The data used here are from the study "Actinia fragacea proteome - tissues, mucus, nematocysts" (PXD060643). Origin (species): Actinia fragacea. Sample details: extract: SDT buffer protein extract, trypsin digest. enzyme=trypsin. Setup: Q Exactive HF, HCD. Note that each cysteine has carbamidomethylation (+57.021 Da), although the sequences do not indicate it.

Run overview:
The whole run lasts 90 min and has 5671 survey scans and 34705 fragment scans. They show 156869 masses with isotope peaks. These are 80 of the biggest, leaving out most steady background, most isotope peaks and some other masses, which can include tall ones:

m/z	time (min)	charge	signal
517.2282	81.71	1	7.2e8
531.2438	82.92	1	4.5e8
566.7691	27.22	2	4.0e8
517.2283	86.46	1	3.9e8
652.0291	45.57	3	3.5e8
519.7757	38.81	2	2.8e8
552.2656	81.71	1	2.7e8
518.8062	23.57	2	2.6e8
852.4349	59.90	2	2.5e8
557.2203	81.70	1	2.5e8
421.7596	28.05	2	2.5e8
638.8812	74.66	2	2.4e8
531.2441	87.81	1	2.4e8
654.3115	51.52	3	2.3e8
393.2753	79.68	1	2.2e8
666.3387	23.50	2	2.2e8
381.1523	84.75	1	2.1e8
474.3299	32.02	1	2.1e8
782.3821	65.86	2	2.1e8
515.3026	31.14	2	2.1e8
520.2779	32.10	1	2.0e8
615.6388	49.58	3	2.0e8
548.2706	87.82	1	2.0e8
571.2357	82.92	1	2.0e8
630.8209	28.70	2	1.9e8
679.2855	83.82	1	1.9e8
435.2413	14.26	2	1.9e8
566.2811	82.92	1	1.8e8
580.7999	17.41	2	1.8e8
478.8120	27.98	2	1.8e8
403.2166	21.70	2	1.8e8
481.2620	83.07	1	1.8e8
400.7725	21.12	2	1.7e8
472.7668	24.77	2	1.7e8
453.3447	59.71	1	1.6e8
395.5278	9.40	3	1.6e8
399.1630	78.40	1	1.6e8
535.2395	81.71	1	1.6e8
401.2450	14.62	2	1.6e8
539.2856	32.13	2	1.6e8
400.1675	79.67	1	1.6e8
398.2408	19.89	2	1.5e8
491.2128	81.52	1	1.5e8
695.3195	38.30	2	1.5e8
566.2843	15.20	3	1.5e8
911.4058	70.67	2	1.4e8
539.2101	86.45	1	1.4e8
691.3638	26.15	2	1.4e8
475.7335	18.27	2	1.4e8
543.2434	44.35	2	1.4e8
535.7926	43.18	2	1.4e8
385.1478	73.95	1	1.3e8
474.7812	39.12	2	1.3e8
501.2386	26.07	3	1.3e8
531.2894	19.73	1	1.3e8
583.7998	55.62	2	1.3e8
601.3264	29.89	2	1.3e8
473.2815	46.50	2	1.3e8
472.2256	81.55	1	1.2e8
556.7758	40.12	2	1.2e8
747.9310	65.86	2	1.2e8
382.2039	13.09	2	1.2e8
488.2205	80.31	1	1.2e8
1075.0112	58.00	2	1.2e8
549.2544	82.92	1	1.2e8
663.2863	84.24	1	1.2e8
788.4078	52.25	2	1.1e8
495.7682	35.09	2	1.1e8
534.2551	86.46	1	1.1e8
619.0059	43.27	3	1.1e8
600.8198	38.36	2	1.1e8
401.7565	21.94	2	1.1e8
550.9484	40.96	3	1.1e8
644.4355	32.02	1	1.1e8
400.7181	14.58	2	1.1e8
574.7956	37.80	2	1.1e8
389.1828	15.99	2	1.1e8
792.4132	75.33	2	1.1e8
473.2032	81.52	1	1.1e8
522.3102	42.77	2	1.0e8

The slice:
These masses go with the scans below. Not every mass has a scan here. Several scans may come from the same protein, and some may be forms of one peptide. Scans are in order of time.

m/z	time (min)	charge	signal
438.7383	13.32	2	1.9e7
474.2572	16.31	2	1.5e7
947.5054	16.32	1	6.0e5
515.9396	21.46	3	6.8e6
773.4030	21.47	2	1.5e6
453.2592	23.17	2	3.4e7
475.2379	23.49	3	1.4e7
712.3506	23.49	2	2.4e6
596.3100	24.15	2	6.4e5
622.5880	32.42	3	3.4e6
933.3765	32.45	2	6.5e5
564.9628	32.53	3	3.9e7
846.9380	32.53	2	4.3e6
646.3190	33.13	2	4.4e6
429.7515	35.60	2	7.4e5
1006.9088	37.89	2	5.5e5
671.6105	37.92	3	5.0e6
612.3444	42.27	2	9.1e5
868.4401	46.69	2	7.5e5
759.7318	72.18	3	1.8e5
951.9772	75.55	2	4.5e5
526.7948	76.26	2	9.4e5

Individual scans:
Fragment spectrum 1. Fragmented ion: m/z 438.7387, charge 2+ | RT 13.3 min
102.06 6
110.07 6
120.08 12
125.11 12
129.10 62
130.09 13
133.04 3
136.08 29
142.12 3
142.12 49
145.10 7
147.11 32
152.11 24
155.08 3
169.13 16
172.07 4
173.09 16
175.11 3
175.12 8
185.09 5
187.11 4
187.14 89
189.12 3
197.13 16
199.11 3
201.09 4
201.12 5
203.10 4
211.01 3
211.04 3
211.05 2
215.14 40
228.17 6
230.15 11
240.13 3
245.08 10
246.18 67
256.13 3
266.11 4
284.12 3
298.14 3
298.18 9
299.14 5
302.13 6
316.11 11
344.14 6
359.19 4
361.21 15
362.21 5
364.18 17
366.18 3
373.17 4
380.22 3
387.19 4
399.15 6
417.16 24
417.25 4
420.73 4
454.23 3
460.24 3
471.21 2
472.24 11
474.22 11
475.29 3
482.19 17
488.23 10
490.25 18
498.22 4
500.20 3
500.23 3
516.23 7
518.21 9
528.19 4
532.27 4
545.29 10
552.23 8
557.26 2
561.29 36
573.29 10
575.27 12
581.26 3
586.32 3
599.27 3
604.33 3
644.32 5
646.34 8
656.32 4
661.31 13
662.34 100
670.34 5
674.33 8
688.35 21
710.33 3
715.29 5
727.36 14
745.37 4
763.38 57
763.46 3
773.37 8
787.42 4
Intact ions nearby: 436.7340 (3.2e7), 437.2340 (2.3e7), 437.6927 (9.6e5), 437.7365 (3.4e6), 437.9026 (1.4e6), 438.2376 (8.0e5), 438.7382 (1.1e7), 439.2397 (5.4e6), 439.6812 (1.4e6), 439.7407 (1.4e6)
Annotation: 147.11 y1 +K | 246.18 y2 +V | 361.21 y3 +D | 490.25 y4 +E | 561.29 y5 +A | 662.34 y6 +T | 763.38 y7 +T | 215.14 b2 +LT | 129.10 y1-H2O | 130.09 y1-NH3 | 228.17 y2-H2O | 472.24 y4-H2O | 644.32 y6-H2O | 745.37 y7-H2O | 197.13 b2-H2O | 298.18 b3-H2O | 187.14 a2 | 145.10 internal-TA-CO | 155.08 internal-TA-H2O | 173.09 internal-TA | 175.11 internal-TT-CO | 185.09 internal-TT-H2O | 201.09 internal-AE | 203.10 internal-TT | 245.08 internal-ED | 284.12 internal-TAE-H2O | 302.13 internal-TAE | 316.11 internal-AED | 344.14 internal-EDV | 417.16 internal-TAED | 102.06 imm E
Possible sequences:
1) LTTAEDVK, probability 0.99
Source protein: Protein disulfide-isomerase (LOC116295368, A0A6P8I2E5, Actinia tenebrosa)

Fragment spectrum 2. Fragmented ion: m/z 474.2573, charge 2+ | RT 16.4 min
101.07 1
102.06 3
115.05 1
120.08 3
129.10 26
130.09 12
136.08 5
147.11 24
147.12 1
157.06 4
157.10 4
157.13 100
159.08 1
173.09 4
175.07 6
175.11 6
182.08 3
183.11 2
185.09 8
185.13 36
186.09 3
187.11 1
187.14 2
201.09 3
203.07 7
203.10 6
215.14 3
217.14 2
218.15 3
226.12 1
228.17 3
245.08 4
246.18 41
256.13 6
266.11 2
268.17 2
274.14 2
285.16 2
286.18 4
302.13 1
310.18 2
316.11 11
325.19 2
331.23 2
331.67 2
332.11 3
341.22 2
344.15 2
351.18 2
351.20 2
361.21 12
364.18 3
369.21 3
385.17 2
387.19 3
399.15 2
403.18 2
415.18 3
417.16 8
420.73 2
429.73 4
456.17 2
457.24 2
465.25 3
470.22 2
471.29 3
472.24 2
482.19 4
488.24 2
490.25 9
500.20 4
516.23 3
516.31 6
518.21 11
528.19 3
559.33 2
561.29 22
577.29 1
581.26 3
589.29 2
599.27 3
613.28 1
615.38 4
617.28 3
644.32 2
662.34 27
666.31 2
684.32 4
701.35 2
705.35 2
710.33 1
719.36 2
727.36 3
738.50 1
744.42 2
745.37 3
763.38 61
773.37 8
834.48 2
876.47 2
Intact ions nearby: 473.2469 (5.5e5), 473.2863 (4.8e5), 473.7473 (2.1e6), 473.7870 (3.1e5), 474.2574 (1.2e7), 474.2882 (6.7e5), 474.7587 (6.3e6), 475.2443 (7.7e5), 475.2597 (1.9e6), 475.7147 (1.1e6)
Against scan 1, this peptide measures about 71.04 Da heavier. Shared peaks include that scan's y1, y2, y3, y4, y5, y6 and y7. Moved by the same mass: that scan's b2 to 286.18 (b3 here).
Annotation: 147.11 y1 +K | 246.18 y2 +V | 361.21 y3 +D | 490.25 y4 +E | 561.29 y5 +A | 662.34 y6 +T | 331.67 y6^2 | 763.38 y7 +T | 876.47 y8 +L | 185.13 b2 +AL | 286.18 b3 +T | 129.10 y1-H2O | 130.09 y1-NH3 | 228.17 y2-H2O | 472.24 y4-H2O | 644.32 y6-H2O | 745.37 y7-H2O | 429.73 y8-H2O^2 | 268.17 b3-H2O | 369.21 b4-H2O | 684.32 b7-H2O | 157.13 a2 | 465.25 prec-H2O^2 | 173.09 internal-TA | 175.11 internal-TT-CO | 185.09 internal-TT-H2O | 187.14 internal-LT-CO | 201.09 internal-AE | 203.10 internal-TT | 215.14 internal-LT | 245.08 internal-ED | 256.13 internal-TTA-H2O | 274.14 internal-TTA | 302.13 internal-TAE | 316.11 internal-AED | 344.15 internal-EDV | 403.18 internal-TTAE | 415.18 internal-AEDV | 417.16 internal-TAED | 102.06 imm E
Possible sequences:
1) ALTTAEDVK, probability 0.99
Source protein: Protein disulfide-isomerase (LOC116295368, A0A6P8I2E5, Actinia tenebrosa)

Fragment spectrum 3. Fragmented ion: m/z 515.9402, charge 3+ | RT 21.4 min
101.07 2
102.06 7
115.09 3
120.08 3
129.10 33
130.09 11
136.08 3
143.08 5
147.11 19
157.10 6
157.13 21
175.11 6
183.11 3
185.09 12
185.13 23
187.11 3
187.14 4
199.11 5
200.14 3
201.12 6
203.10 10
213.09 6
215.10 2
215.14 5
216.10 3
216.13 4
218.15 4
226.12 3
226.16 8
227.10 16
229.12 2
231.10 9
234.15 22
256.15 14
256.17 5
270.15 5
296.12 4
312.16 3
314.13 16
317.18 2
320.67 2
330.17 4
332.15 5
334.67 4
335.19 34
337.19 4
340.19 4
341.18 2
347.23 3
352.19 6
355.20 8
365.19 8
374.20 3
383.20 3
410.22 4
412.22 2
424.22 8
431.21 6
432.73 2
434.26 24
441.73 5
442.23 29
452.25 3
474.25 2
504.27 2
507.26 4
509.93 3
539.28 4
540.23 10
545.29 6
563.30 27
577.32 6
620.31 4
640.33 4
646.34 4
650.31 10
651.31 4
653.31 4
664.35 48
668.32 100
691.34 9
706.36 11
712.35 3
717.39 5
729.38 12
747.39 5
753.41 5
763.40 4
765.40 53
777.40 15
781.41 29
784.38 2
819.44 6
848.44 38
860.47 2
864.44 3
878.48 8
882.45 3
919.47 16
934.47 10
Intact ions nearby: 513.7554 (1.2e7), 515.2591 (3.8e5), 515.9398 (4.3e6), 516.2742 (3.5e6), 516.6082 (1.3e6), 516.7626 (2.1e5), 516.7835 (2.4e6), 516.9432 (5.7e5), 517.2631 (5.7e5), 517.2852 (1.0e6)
Annotation: 147.11 y1 +K | 234.15 y2 +S | 335.19 y3 +T | 434.26 y4 +V | 563.30 y5 +E | 664.35 y6 +T | 765.40 y7 +T | 383.20 y7^2 | 878.48 y8 +I | 504.27 y9^2 +E | 226.16 b2 +KP | 355.20 b3 +E | 442.23 b4 +S | 539.28 b5 +P | 270.15 b5^2 | 668.32 b6 +E | 334.67 b6^2 | 781.41 b7 +I | 882.45 b8 +T | 441.73 b8^2 | 129.10 y1-H2O | 130.09 y1-NH3 | 216.13 y2-H2O | 317.18 y3-H2O | 545.29 y5-H2O | 646.34 y6-H2O | 747.39 y7-H2O | 374.20 y7-H2O^2 | 860.47 y8-H2O | 337.19 b3-H2O | 424.22 b4-H2O | 650.31 b6-H2O | 763.40 b7-H2O | 864.44 b8-H2O | 432.73 b8-H2O^2 | 691.34 b13-H2O^2 | 640.33 a6 | 753.41 a7 | 509.93 prec-H2O^3 | 157.10 internal-SP-CO | 175.11 internal-TT-CO | 183.11 internal-VT-H2O | 185.09 internal-SP | 187.14 internal-IT-CO | 199.11 internal-PE-CO | 201.12 internal-VT | 203.10 internal-TT | 213.09 internal-TE-H2O | 215.14 internal-IT | 227.10 internal-PE | 229.12 internal-EV | 231.10 internal-TE | 296.12 internal-PES-H2O | 312.16 internal-TEV-H2O | 314.13 internal-PES | 330.17 internal-TEV | 332.15 internal-TTE | 340.19 internal-PEI | 431.21 internal-TTEV | 540.23 internal-PESPE | 653.31 internal-PESPEI | 102.06 imm E
Possible sequences:
1) KPESPEITTEVTSK, probability 0.99
Source protein: Protein disulfide-isomerase (LOC116295368, A0A6P8I2E5, Actinia tenebrosa)

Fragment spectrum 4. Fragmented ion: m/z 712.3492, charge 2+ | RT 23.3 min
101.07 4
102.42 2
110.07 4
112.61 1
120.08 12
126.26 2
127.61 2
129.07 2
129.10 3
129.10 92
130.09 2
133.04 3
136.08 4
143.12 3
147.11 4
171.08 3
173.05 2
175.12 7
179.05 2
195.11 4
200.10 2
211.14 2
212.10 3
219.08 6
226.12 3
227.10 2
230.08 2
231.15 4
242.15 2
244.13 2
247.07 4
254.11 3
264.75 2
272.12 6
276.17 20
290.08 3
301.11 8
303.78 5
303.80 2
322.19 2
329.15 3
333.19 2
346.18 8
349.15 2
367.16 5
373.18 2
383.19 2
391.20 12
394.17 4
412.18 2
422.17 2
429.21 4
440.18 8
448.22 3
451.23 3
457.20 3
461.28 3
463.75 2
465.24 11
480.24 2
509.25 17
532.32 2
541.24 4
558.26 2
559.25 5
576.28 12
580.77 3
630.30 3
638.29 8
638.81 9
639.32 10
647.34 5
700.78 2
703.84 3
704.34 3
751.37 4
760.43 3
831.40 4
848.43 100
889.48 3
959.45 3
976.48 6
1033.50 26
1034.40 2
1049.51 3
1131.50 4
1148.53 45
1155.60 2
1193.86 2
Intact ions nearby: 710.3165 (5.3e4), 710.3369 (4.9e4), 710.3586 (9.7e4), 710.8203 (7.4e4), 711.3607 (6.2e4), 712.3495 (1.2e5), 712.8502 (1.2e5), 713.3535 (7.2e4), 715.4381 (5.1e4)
Annotation: 175.12 y1 +R | 346.18 y4 +GGG | 509.25 y5 +Y | 638.29 y6 +E | 751.37 y7 +L | 848.43 y8 +P | 976.48 y9 +Q | 1033.50 y10 +G | 1148.53 y11 +D | 638.81 y12^2 +K | 276.17 b2 +FK | 391.20 b3 +D | 448.22 b4 +G | 576.28 b5 +Q | 831.40 y8-NH3 | 959.45 y9-NH3 | 1131.50 y11-NH3 | 630.30 y12-NH3^2 | 373.18 b3-H2O | 558.26 b5-H2O | 559.25 b5-NH3 | 703.84 prec-NH3^2 | 173.05 internal-DG | 211.14 internal-PL | 226.12 internal-QP | 244.13 internal-KD | 301.11 internal-DGQ | 429.21 internal-KDGQ | 101.07 imm Q | 120.08 imm F | 136.08 imm Y | 704.34 prec-NH3^2 13C
Possible sequences:
1) FKDGQPLEYGGGR, probability 0.99
Source protein: Protein disulfide-isomerase (LOC116295368, A0A6P8I2E5, Actinia tenebrosa)

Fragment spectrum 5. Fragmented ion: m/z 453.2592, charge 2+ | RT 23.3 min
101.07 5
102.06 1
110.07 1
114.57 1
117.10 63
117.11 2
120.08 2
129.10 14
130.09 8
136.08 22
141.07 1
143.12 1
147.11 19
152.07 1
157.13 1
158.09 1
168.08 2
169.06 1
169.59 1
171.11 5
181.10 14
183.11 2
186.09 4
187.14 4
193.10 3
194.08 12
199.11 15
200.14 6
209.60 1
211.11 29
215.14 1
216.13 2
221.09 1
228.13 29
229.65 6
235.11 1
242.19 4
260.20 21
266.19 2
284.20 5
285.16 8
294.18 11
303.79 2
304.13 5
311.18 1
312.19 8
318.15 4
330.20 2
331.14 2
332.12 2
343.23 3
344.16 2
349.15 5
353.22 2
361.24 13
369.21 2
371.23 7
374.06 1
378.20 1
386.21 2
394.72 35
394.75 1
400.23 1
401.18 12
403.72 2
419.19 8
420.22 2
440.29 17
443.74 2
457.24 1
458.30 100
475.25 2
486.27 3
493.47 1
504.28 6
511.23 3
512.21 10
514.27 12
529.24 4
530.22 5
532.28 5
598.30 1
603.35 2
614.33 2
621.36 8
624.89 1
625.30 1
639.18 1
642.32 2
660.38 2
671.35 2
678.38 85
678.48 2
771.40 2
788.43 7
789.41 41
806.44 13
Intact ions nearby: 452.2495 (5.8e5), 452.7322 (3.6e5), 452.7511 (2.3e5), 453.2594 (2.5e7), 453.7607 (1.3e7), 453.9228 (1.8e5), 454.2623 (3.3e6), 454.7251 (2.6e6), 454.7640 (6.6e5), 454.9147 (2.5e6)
Annotation: 147.11 y1 +K | 260.20 y2 +I | 361.24 y3 +T | 458.30 y4 +P | 229.65 y4^2 | 621.36 y5 +Y | 311.18 y5^2 | 678.38 y6 +G | 806.44 y7 +Q | 403.72 y7^2 | 228.13 b2 +VQ | 285.16 b3 +G | 129.10 y1-H2O | 130.09 y1-NH3 | 242.19 y2-H2O | 343.23 y3-H2O | 440.29 y4-H2O | 603.35 y5-H2O | 660.38 y6-H2O | 788.43 y7-H2O | 789.41 y7-NH3 | 394.72 y7-H2O^2 | 211.11 b2-NH3 | 200.14 a2 | 158.09 internal-QG-CO | 171.11 internal-PT-CO | 181.10 internal-PT-H2O | 186.09 internal-QG | 187.14 internal-TI-CO | 193.10 internal-GY-CO | 199.11 internal-PT | 215.14 internal-TI | 221.09 internal-GY | 294.18 internal-PTI-H2O | 312.19 internal-PTI | 318.15 internal-GYP | 349.15 internal-QGY | 419.19 internal-GYPT | 475.25 internal-YPTI | 101.07 imm Q | 136.08 imm Y
Possible sequences:
1) VQGYPTIK, probability 0.50
2) VQGYPTLK, probability 0.50
Mass alone cannot separate the I and L versions.
Source protein: Protein disulfide-isomerase (LOC116295368, A0A6P8I2E5, Actinia tenebrosa)

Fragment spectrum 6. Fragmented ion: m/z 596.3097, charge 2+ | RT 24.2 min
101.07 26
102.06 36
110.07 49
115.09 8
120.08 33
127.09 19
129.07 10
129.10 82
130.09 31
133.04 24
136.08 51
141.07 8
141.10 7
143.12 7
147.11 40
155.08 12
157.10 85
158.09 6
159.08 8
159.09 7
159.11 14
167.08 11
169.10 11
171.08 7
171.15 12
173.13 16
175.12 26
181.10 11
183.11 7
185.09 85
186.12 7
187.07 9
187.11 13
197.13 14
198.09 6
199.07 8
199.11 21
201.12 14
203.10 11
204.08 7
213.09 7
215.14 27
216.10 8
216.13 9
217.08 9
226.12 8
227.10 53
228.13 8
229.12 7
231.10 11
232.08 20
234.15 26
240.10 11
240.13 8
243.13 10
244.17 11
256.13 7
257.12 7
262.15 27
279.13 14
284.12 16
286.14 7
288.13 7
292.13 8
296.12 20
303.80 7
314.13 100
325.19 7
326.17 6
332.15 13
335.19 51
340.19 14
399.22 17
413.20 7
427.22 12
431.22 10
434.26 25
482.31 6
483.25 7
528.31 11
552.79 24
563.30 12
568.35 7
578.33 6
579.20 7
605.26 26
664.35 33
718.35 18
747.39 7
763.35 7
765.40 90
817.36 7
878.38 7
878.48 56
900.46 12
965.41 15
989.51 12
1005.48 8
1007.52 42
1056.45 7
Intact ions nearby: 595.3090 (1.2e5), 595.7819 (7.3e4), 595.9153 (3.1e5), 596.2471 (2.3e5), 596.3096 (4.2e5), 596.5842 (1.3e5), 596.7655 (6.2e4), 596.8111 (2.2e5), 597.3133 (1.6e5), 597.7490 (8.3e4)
Relative to scan 3, the neutral mass is about 354.19 Da lighter. The peaks in common include that scan's y1, y2, y3, y4, y5, y6, y7 and y8. Shifted by that mass: that scan's b5 to 185.09 (b2 here), b6 to 314.13 (b3 here), b7 to 427.22 (b4 here).
Annotation: 147.11 y1 +K | 234.15 y2 +S | 335.19 y3 +T | 434.26 y4 +V | 563.30 y5 +E | 664.35 y6 +T | 765.40 y7 +T | 878.48 y8 +I | 1007.52 y9 +E | 552.79 y10^2 +P | 185.09 b2 +SP | 314.13 b3 +E | 427.22 b4 +I | 129.10 y1-H2O | 130.09 y1-NH3 | 216.13 y2-H2O | 747.39 y7-H2O | 989.51 y9-H2O | 167.08 b2-H2O | 296.12 b3-H2O | 157.10 a2 | 286.14 a3 | 399.22 a4 | 173.13 internal-VT-CO | 183.11 internal-VT-H2O | 197.13 internal-IT-H2O | 199.11 internal-PE-CO | 201.12 internal-VT | 203.10 internal-TT | 213.09 internal-TE-H2O | 215.14 internal-IT | 227.10 internal-PE | 229.12 internal-EV | 231.10 internal-TE | 243.13 internal-EI | 332.15 internal-TTE | 340.19 internal-PEI | 431.22 internal-TTEV | 102.06 imm E
Possible sequences:
1) SPEITTEVTSK, probability 0.99
Source protein: Protein disulfide-isomerase (LOC116295368, A0A6P8I2E5, Actinia tenebrosa)

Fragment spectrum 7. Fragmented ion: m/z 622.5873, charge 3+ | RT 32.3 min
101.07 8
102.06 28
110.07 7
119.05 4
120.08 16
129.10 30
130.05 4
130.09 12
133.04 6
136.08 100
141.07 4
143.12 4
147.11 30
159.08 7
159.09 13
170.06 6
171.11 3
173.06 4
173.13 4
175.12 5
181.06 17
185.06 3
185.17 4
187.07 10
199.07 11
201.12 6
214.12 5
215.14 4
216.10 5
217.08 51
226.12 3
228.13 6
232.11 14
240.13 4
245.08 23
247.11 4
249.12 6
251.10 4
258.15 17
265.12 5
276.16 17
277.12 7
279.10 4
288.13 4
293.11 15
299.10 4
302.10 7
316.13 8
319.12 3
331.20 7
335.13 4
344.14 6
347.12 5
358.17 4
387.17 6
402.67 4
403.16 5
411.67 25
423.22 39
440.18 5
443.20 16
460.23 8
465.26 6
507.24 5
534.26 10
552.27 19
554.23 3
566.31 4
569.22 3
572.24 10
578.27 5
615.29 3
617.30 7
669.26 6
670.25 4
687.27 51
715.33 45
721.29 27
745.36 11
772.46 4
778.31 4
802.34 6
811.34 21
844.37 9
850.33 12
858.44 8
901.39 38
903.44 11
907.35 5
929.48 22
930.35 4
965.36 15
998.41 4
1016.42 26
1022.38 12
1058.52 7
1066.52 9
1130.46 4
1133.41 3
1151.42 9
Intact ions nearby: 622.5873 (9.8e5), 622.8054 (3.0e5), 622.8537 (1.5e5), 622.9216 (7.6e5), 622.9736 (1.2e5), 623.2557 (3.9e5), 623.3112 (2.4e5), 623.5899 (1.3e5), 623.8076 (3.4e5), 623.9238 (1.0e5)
Annotation: 147.11 y1 +K | 276.16 y2 +E | 423.22 y3 +F | 552.27 y4 +E | 715.33 y5 +Y | 358.17 y5^2 | 844.37 y6 +E | 901.39 y7 +G | 1016.42 y8 +D | 811.34 y13^2 | 245.08 b2 +DE | 302.10 b3 +G | 572.24 b5 +RN | 687.27 b6 +D | 344.14 b6^2 | 850.33 b7 +Y | 965.36 b8 +D | 1022.38 b9 +G | 1151.42 b10 +E | 129.10 y1-H2O | 130.09 y1-NH3 | 258.15 y2-H2O | 534.26 y4-H2O | 998.41 y8-H2O | 802.34 y13-H2O^2 | 554.23 b5-H2O | 669.26 b6-H2O | 670.25 b6-NH3 | 1133.41 b10-H2O | 217.08 a2 | 159.08 internal-EG-CO | 173.06 internal-DG | 187.07 internal-EG | 249.12 internal-EF-CO | 251.10 internal-DY-CO | 265.12 internal-EY-CO | 277.12 internal-EF | 279.10 internal-DY | 293.11 internal-EY | 440.18 internal-YEF | 443.20 internal-GRND | 569.22 internal-EYEF | 102.06 imm E | 120.08 imm F | 136.08 imm Y
Possible sequences:
1) DEGRNDYDGEYEFEK, probability 0.99
Source protein: Protein disulfide-isomerase (LOC116295368, A0A6P8I2E5, Actinia tenebrosa)

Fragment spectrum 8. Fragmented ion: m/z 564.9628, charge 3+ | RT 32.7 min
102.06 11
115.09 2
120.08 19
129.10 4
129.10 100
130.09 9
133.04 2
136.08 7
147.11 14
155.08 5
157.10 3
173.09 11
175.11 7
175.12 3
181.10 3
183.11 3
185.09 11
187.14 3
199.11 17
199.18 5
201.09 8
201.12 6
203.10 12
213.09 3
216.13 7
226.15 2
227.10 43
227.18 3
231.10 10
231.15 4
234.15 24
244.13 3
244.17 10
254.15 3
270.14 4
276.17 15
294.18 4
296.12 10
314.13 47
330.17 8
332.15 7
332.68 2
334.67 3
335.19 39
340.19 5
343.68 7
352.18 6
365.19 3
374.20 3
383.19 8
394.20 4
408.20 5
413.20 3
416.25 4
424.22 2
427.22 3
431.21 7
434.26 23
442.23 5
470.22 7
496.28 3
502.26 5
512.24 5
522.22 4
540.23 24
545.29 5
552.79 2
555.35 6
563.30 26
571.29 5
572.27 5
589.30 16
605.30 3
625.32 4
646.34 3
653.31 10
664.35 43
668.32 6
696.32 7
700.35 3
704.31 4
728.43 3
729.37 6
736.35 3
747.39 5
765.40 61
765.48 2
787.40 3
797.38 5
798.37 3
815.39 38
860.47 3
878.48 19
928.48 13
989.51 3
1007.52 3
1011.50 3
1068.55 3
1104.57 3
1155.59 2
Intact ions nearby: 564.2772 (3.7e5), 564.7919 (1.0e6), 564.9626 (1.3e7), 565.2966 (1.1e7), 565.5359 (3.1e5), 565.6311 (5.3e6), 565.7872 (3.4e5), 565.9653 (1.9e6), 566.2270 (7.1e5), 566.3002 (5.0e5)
Compared with scan 3, this peptide measures about 147.07 Da heavier. Shared peaks include scan 3's y1, y2, y3, y4, y5, y6, y7 and y8. Moved by the same mass, divided by the ion's charge: that scan's b3 to 502.26 (b4 here), b4 to 589.30 (b5 here), b5^2 to 343.68 (b6^2 here), b6 to 815.39 (b7 here), b6^2 to 408.20 (b7^2 here).
Annotation: 147.11 y1 +K | 234.15 y2 +S | 335.19 y3 +T | 434.26 y4 +V | 563.30 y5 +E | 664.35 y6 +T | 332.68 y6^2 | 765.40 y7 +T | 878.48 y8 +I | 1007.52 y9 +E | 1104.57 y10 +P | 552.79 y10^2 | 276.17 b2 +FK | 502.26 b4 +PE | 589.30 b5 +S | 343.68 b6^2 +P | 815.39 b7 +E | 408.20 b7^2 | 928.48 b8 +I | 129.10 y1-H2O | 130.09 y1-NH3 | 216.13 y2-H2O | 416.25 y4-H2O | 545.29 y5-H2O | 646.34 y6-H2O | 747.39 y7-H2O | 374.20 y7-H2O^2 | 860.47 y8-H2O | 989.51 y9-H2O | 700.35 y13-H2O^2 | 571.29 b5-H2O | 572.27 b5-NH3 | 334.67 b6-H2O^2 | 797.38 b7-H2O | 798.37 b7-NH3 | 1011.50 b9-H2O | 787.40 a7 | 157.10 internal-SP-CO | 175.11 internal-TT-CO | 183.11 internal-VT-H2O | 185.09 internal-SP | 199.11 internal-PE-CO | 201.12 internal-VT | 203.10 internal-TT | 213.09 internal-TE-H2O | 226.15 internal-KP | 227.10 internal-PE | 231.10 internal-TE | 296.12 internal-PES-H2O | 314.13 internal-PES | 330.17 internal-TEV | 332.15 internal-TTE | 340.19 internal-PEI | 427.22 internal-SPEI | 431.21 internal-TTEV | 442.23 internal-KPES | 540.23 internal-PESPE | 653.31 internal-PESPEI | 102.06 imm E | 120.08 imm F
Possible sequences:
1) FKPESPEITTEVTSK, probability 0.99
Source protein: Protein disulfide-isomerase (LOC116295368, A0A6P8I2E5, Actinia tenebrosa)

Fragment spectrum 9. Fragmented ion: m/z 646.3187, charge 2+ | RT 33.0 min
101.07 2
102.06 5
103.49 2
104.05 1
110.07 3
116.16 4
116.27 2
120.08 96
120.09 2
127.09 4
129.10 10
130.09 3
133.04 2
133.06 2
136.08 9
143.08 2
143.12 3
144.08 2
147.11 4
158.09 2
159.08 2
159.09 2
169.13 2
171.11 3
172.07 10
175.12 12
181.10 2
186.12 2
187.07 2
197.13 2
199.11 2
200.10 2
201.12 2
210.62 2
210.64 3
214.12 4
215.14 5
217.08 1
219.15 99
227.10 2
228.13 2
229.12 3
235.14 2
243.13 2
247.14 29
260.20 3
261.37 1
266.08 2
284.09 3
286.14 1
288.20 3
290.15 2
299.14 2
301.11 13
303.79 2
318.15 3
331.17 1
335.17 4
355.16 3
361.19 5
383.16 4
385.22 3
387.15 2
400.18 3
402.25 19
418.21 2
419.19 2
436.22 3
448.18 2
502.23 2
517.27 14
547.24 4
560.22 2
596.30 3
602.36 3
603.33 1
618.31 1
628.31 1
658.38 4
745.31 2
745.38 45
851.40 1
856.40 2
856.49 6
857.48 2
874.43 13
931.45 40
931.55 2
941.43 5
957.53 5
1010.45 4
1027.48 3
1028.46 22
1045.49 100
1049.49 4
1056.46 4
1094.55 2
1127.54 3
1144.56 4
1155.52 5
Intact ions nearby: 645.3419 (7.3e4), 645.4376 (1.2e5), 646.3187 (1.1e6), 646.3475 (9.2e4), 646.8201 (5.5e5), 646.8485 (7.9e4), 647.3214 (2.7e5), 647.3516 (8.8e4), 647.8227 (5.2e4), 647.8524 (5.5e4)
Annotation: 175.12 y1 +R | 288.20 y2 +L | 402.25 y3 +N | 517.27 y4 +D | 745.38 y6 +VE | 874.43 y7 +E | 931.45 y8 +G | 1045.49 y9 +N | 1144.56 y10 +V | 247.14 b2 +FV | 361.19 b3 +N | 418.21 b4 +G | 158.09 y1-NH3 | 385.22 y3-NH3 | 1027.48 y9-H2O | 1028.46 y9-NH3 | 1127.54 y10-NH3 | 628.31 b6-H2O | 219.15 a2 | 144.08 internal-NG-CO | 159.08 internal-GE-CO | 172.07 internal-NG | 186.12 internal-VN-CO | 187.07 internal-GE | 201.12 internal-EV-CO | 214.12 internal-VN | 228.13 internal-NL | 229.12 internal-EV | 286.14 internal-GEV | 301.11 internal-NGE | 400.18 internal-VNGE | 102.06 imm E | 120.08 imm F
Possible sequences:
1) FVNGEVEDNLR, probability 0.99
Source protein: Protein disulfide-isomerase (LOC116295368, A0A6P8I2E5, Actinia tenebrosa)

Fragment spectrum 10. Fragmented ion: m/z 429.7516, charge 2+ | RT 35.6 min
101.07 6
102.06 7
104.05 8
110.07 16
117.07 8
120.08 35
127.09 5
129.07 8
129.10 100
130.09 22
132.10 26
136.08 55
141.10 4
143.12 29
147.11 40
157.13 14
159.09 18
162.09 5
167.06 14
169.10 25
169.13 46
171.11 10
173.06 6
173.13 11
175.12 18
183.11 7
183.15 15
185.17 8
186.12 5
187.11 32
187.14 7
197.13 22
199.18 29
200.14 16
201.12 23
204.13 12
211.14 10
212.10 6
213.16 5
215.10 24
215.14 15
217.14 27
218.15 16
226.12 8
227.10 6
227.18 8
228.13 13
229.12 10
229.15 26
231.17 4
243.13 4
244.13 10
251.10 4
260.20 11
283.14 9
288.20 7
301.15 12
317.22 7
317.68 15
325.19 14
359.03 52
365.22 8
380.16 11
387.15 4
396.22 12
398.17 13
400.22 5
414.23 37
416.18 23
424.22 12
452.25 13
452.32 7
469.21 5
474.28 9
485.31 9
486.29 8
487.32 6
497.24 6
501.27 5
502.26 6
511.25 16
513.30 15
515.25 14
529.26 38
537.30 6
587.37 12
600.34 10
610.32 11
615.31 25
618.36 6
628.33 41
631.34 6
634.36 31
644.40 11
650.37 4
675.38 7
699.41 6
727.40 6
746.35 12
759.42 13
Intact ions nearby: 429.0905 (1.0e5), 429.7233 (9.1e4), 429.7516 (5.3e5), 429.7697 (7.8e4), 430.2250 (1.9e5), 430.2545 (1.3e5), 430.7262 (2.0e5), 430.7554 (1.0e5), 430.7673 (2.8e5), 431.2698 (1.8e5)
Annotation: 132.10 y1 +L | 231.17 y2 +V | 587.37 y5 +DKI | 644.40 y6 +G | 759.42 y7 +D | 215.10 b2 +VD | 387.15 b4 +GD | 515.25 b5 +K | 628.33 b6 +I | 727.40 b7 +V | 213.16 y2-H2O | 497.24 b5-H2O | 610.32 b6-H2O | 187.11 a2 | 244.13 a3 | 600.34 a6
Possible sequences:
1) VDGDKIVL, probability 0.90
Source protein: Protein disulfide-isomerase (LOC116295368, A0A6P8I2E5, Actinia tenebrosa)

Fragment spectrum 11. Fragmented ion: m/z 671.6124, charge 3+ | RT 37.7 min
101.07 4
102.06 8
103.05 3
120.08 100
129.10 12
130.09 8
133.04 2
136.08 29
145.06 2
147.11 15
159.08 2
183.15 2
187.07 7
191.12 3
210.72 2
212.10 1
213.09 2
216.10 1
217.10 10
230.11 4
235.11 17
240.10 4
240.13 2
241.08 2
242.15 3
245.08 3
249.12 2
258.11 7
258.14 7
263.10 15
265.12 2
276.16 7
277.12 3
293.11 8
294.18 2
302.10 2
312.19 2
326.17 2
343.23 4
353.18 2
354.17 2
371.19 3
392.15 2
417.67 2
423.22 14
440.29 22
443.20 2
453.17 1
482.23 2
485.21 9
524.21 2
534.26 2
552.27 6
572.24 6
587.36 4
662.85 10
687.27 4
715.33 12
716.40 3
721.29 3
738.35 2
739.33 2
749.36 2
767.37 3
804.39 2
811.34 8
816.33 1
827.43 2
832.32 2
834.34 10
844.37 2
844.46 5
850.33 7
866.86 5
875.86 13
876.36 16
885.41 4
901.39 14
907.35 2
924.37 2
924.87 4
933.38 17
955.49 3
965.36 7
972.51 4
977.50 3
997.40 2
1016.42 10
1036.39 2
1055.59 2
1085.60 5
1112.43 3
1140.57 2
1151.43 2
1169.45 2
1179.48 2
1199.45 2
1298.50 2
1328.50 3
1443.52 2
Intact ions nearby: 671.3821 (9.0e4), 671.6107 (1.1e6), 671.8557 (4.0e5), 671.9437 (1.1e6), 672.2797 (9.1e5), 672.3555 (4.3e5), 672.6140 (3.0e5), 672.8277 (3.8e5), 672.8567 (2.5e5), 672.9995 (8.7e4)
Relative to scan 7, this peptide measures about 147.08 Da heavier. Recurring here: scan 7's y2, y3, y4, y5, y6, y7, y8 and y13^2. Shifted by that mass, divided by the ion's charge: scan 7's b2 to 392.15 (b3 here), b6 to 834.34 (b7 here), b6^2 to 417.67 (b7^2 here), b7 to 997.40 (b8 here), b8 to 1112.43 (b9 here).
Annotation: 147.11 y1 +K | 276.16 y2 +E | 423.22 y3 +F | 552.27 y4 +E | 715.33 y5 +Y | 844.37 y6 +E | 901.39 y7 +G | 1016.42 y8 +D | 1179.48 y9 +Y | 811.34 y13^2 | 875.86 y14^2 +E | 933.38 y15^2 +D | 263.10 b2 +FD | 392.15 b3 +E | 834.34 b7 | 417.67 b7^2 | 997.40 b8 +Y | 1112.43 b9 +D | 1169.45 b10 +G | 1298.50 b11 +E | 129.10 y1-H2O | 130.09 y1-NH3 | 258.14 y2-H2O | 534.26 y4-H2O | 866.86 y14-H2O^2 | 924.37 y15-H2O^2 | 816.33 b7-H2O | 235.11 a2 | 159.08 internal-EG-CO | 187.07 internal-EG | 245.08 internal-DE | 249.12 internal-EF-CO | 265.12 internal-EY-CO | 277.12 internal-EF | 293.11 internal-EY | 302.10 internal-DEG | 443.20 internal-GRND | 102.06 imm E | 120.08 imm F | 136.08 imm Y | 876.36 y14^2 13C | 924.87 y15-H2O^2 13C
Possible sequences:
1) FDEGRNDYDGEYEFEK, probability 0.99
Source protein: Protein disulfide-isomerase (LOC116295368, A0A6P8I2E5, Actinia tenebrosa)
Likely also present: QEIQQEFPPVK [z=2] - 258.11 b2 | 343.23 y3 | 371.19 b3 | 440.29 y4 | 587.36 y5 | 716.40 y6 | 844.46 y7 | 972.51 y8 | 1085.60 y9

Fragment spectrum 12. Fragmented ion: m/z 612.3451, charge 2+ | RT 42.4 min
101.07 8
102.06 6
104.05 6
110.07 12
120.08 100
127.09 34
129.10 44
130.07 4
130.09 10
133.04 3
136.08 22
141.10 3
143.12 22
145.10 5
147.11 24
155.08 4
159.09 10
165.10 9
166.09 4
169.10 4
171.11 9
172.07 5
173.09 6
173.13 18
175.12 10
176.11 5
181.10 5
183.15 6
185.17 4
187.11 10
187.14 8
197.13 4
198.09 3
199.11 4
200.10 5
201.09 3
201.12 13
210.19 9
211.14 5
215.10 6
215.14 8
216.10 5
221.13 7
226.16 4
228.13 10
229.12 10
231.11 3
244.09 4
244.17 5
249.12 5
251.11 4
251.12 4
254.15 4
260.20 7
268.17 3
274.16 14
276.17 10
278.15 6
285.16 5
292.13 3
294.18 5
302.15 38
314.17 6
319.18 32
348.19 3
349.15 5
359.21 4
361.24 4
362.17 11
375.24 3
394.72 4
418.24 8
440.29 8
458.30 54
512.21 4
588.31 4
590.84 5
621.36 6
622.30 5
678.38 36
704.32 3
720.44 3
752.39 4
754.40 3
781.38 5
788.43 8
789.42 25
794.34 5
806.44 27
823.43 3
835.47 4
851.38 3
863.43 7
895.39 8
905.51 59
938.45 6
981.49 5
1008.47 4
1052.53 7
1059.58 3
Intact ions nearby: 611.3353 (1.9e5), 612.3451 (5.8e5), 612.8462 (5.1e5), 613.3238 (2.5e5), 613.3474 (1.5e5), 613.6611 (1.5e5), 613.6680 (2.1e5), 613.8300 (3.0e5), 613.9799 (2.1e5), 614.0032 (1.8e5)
Annotation: 147.11 y1 +K | 260.20 y2 +I | 361.24 y3 +T | 458.30 y4 +P | 621.36 y5 +Y | 678.38 y6 +G | 806.44 y7 +Q | 905.51 y8 +V | 319.18 b2 +(carb)-FK | 418.24 b3 +V | 129.10 y1-H2O | 130.09 y1-NH3 | 440.29 y4-H2O | 788.43 y7-H2O | 789.42 y7-NH3 | 394.72 y7-H2O^2 | 302.15 b2-NH3 | 171.11 internal-PT-CO | 181.10 internal-PT-H2O | 187.14 internal-TI-CO | 197.13 internal-TI-H2O | 199.11 internal-PT | 215.14 internal-TI | 228.13 internal-VQ | 285.16 internal-VQG | 349.15 internal-QGY | 362.17 internal-YPT | 101.07 imm Q | 120.08 imm F | 136.08 imm Y
Possible sequences:
1) (carb)-FKVQGYPTIK, probability 0.70
2) FK(carb)VQGYPTIK, probability 0.20
Too few site-determining ions to place the modification firmly.
Source protein: Protein disulfide-isomerase (LOC116295368, A0A6P8I2E5, Actinia tenebrosa)

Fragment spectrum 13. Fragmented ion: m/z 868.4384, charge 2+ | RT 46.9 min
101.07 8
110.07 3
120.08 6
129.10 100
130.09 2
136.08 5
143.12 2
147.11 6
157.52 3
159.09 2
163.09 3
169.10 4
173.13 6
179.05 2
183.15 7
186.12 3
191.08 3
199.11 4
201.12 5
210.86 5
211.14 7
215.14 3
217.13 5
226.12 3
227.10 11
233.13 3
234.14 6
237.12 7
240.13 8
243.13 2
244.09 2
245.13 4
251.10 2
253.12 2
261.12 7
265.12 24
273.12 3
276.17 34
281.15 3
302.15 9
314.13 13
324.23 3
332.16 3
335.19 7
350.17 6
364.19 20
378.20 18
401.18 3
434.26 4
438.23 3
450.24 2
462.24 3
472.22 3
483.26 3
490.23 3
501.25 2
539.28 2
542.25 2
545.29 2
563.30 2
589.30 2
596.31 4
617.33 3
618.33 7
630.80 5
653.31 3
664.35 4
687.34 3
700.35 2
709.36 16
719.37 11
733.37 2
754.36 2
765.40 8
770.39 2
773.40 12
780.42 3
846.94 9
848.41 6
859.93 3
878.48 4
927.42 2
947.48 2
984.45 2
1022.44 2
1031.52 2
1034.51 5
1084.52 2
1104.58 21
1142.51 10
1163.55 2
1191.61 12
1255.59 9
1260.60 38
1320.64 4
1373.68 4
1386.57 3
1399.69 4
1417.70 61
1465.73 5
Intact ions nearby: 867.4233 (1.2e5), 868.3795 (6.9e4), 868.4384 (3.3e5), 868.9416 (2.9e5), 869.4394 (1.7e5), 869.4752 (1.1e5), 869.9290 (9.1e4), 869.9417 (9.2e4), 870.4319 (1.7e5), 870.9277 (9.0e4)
Against scan 8, the neutral mass is about 43.00 Da heavier. Shared peaks include that scan's y2, y3, y4, y5, y6, y7, y8 and y10.
Annotation: 147.11 y1 +K | 234.14 y2 +S | 335.19 y3 +T | 434.26 y4 +V | 563.30 y5 +E | 664.35 y6 +T | 765.40 y7 +T | 878.48 y8 +I | 1104.58 y10 +PE | 1191.61 y11 +S | 596.31 y11^2 | 1320.64 y12 +E | 1417.70 y13 +P | 709.36 y13^2 | 773.40 y14^2 +K | 191.08 b1 +(carb)-F | 129.10 y1-H2O | 130.09 y1-NH3 | 545.29 y5-H2O | 1399.69 y13-H2O | 700.35 y13-H2O^2 | 302.15 b2-NH3 | 163.09 a1 | 859.93 prec-NH3^2 | 314.13 internal-PES | 653.31 internal-PESPEI | 120.08 imm F
Possible sequences:
1) (carb)-FKPESPEITTEVTSK, probability 0.90
Source protein: Protein disulfide-isomerase (LOC116295368, A0A6P8I2E5, Actinia tenebrosa)

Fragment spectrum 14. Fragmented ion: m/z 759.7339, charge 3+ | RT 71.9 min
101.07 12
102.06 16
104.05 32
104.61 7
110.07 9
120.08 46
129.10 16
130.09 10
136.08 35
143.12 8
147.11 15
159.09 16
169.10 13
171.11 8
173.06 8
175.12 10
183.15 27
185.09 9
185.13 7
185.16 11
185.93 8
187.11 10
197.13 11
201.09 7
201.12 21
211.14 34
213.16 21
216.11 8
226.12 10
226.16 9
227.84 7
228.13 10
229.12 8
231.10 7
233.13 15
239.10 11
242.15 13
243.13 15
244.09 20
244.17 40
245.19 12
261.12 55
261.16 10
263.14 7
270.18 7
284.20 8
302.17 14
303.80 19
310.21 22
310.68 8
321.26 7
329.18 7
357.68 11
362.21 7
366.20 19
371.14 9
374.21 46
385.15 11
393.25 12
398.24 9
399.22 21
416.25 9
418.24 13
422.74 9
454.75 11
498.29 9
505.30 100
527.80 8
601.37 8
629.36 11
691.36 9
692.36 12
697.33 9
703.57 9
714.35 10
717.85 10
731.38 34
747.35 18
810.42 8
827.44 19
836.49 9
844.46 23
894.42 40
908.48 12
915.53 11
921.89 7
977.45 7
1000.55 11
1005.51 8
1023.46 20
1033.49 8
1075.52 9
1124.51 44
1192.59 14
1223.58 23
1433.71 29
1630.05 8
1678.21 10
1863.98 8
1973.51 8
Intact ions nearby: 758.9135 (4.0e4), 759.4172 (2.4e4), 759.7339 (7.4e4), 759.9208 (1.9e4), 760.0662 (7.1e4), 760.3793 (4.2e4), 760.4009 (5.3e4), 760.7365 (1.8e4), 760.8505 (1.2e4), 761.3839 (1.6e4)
Annotation: 147.11 y1 +K | 244.17 y2 +P | 416.25 y4 +TA | 747.35 y7 +SDE | 894.42 y8 +F | 1023.46 y9 +E | 1124.51 y10 +T | 1223.58 y11 +V | 1433.71 y13 +PL | 418.24 b3 +(carb)-FVK | 302.17 b5^2 +AN | 731.38 b6 +Q | 366.20 b6^2 | 844.46 b7 +L | 422.74 b7^2 | 527.80 b9^2 +PL | 129.10 y1-H2O | 130.09 y1-NH3 | 226.16 y2-H2O | 398.24 y4-H2O | 399.22 y4-NH3 | 714.35 b6-NH3 | 357.68 b6-NH3^2 | 827.44 b7-NH3 | 310.21 internal-PLV | 101.07 imm Q | 102.06 imm E | 120.08 imm F
Possible sequences:
1) (carb)-FVKANQLPLVTEFSDETAPK, probability 0.80
2) other, probability 0.20
Source protein: Protein disulfide-isomerase (LOC116295368, A0A6P8I2E5, Actinia tenebrosa), if the peptide is right

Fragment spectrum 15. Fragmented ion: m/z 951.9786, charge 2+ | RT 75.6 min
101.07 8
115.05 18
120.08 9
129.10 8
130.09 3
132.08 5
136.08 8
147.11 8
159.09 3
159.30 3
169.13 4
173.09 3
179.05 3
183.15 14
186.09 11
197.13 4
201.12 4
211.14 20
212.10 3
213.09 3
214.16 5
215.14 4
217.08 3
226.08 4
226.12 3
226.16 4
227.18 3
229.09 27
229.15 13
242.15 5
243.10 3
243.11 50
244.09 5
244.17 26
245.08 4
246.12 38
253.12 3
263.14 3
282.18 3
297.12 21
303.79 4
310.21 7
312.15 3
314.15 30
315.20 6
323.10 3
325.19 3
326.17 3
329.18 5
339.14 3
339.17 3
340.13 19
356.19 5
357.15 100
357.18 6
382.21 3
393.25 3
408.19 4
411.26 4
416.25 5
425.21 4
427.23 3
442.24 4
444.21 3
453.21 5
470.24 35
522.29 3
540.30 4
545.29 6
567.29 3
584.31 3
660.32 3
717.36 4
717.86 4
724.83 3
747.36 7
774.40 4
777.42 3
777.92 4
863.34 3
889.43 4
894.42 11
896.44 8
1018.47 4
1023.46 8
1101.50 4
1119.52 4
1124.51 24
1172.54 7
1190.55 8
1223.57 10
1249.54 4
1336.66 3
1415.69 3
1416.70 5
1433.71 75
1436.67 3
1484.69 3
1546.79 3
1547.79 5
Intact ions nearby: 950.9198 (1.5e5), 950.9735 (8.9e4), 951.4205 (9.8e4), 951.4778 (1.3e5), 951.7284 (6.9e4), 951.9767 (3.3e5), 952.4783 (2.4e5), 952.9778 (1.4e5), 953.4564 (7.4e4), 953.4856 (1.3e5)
Annotation: 147.11 y1 +K | 244.17 y2 +P | 315.20 y3 +A | 416.25 y4 +T | 545.29 y5 +E | 660.32 y6 +D | 747.36 y7 +S | 894.42 y8 +F | 1023.46 y9 +E | 1124.51 y10 +T | 1223.57 y11 +V | 1336.66 y12 +L | 1433.71 y13 +P | 717.36 y13^2 | 1546.79 y14 +L | 115.05 b1 +(carb)-A | 229.09 b2 +N | 357.15 b3 +Q | 470.24 b4 +L | 567.29 b5 +P | 129.10 y1-H2O | 130.09 y1-NH3 | 226.16 y2-H2O | 1415.69 y13-H2O | 1416.70 y13-NH3 | 339.14 b3-H2O | 340.13 b3-NH3 | 453.21 b4-NH3 | 442.24 a4 | 173.09 internal-TA | 183.15 internal-LP-CO | 201.12 internal-VT | 211.14 internal-LP | 214.16 internal-QL-CO | 217.08 internal-DE-CO | 242.15 internal-QL | 243.11 internal-NQ | 245.08 internal-DE | 310.21 internal-PLV | 356.19 internal-NQL | 411.26 internal-PLVT | 540.30 internal-PLVTE | 101.07 imm Q | 120.08 imm F | 717.86 y13^2 13C | 1547.79 y14 13C
Possible sequences:
1) (carb)-ANQLPLVTEFSDETAPK, probability 0.85
2) other, probability 0.15
Source protein: Protein disulfide-isomerase (LOC116295368, A0A6P8I2E5, Actinia tenebrosa)

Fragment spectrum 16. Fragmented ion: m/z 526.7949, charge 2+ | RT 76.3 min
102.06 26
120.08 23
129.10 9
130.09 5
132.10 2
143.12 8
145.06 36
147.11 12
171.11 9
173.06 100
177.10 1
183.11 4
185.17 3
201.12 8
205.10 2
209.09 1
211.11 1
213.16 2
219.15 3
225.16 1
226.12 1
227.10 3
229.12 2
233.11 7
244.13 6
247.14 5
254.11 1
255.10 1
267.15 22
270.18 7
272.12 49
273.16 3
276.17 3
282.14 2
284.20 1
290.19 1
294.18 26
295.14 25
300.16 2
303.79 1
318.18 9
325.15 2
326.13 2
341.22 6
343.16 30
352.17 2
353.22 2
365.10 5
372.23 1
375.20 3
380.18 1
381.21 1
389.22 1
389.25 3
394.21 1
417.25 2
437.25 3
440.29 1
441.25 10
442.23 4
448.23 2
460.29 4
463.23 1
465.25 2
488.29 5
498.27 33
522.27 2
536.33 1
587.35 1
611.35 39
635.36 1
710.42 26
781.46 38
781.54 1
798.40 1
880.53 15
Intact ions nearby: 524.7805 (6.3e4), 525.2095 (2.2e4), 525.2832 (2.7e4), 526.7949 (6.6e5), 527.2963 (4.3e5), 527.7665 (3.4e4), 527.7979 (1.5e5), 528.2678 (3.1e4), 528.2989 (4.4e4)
Annotation: 147.11 y1 +K | 294.18 y2 +F | 441.25 y3 +F | 498.27 y4 +G | 611.35 y5 +I | 710.42 y6 +V | 781.46 y7 +A | 880.53 y8 +V | 173.06 b1 +(carb)-E | 272.12 b2 +V | 343.16 b3 +A | 442.23 b4 +V | 129.10 y1-H2O | 130.09 y1-NH3 | 276.17 y2-H2O | 254.11 b2-H2O | 325.15 b3-H2O | 145.06 a1 | 244.13 a2 | 143.12 internal-VA-CO | 171.11 internal-VA | 177.10 internal-GF-CO | 185.17 internal-VI-CO | 205.10 internal-GF | 213.16 internal-VI | 267.15 internal-FF-CO | 270.18 internal-VAV | 284.20 internal-AVI | 295.14 internal-FF | 318.18 internal-IGF | 341.22 internal-AVIG | 352.17 internal-GFF | 417.25 internal-VIGF | 465.25 internal-IGFF | 102.06 imm E | 120.08 imm F
Possible sequences:
1) (carb)-EVAVIGFFK, probability 0.90
Source protein: Protein disulfide-isomerase (LOC116295368, A0A6P8I2E5, Actinia tenebrosa)

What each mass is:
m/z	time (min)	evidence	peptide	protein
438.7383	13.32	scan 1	LTTAEDVK	Protein disulfide-isomerase (A0A6P8I2E5)
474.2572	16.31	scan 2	ALTTAEDVK	Protein disulfide-isomerase (A0A6P8I2E5)
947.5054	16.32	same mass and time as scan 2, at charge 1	ALTTAEDVK	Protein disulfide-isomerase (A0A6P8I2E5)
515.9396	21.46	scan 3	KPESPEITTEVTSK	Protein disulfide-isomerase (A0A6P8I2E5)
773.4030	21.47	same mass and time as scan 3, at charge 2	KPESPEITTEVTSK	Protein disulfide-isomerase (A0A6P8I2E5)
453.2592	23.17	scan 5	VQGYPTIK (I or L uncertain)	Protein disulfide-isomerase (A0A6P8I2E5)
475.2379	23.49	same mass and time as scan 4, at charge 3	FKDGQPLEYGGGR	Protein disulfide-isomerase (A0A6P8I2E5)
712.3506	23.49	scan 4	FKDGQPLEYGGGR	Protein disulfide-isomerase (A0A6P8I2E5)
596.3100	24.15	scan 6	SPEITTEVTSK	Protein disulfide-isomerase (A0A6P8I2E5)
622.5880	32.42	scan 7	DEGRNDYDGEYEFEK	Protein disulfide-isomerase (A0A6P8I2E5)
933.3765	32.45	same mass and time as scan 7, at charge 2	DEGRNDYDGEYEFEK	Protein disulfide-isomerase (A0A6P8I2E5)
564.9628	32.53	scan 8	FKPESPEITTEVTSK	Protein disulfide-isomerase (A0A6P8I2E5)
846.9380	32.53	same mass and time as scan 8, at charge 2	FKPESPEITTEVTSK	Protein disulfide-isomerase (A0A6P8I2E5)
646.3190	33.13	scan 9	FVNGEVEDNLR	Protein disulfide-isomerase (A0A6P8I2E5)
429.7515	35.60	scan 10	VDGDKIVL	Protein disulfide-isomerase (A0A6P8I2E5)
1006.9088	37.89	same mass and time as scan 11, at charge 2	FDEGRNDYDGEYEFEK	Protein disulfide-isomerase (A0A6P8I2E5)
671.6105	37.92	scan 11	FDEGRNDYDGEYEFEK	Protein disulfide-isomerase (A0A6P8I2E5)
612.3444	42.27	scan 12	(carb)-FKVQGYPTIK (site uncertain)	Protein disulfide-isomerase (A0A6P8I2E5)
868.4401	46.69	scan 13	(carb)-FKPESPEITTEVTSK	Protein disulfide-isomerase (A0A6P8I2E5)
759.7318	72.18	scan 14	(carb)-FVKANQLPLVTEFSDETAPK (uncertain)	Protein disulfide-isomerase (A0A6P8I2E5), if the peptide is right
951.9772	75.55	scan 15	(carb)-ANQLPLVTEFSDETAPK	Protein disulfide-isomerase (A0A6P8I2E5)
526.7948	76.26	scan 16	(carb)-EVAVIGFFK	Protein disulfide-isomerase (A0A6P8I2E5)

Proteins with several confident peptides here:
- Scans 1, 2, 3, 4, 5, 6, 7, 8, 9, 10, 11, 12, 13, 15 and 16: 14 peptides of Protein disulfide-isomerase (LOC116295368, A0A6P8I2E5, Actinia tenebrosa). These scans cover residues 94-103, 105-117, 136-144, 150-158, 194-201, 205-220, 227-243, 286-296 and 324-338 of its 517 residues. Scan 14 may belong here too.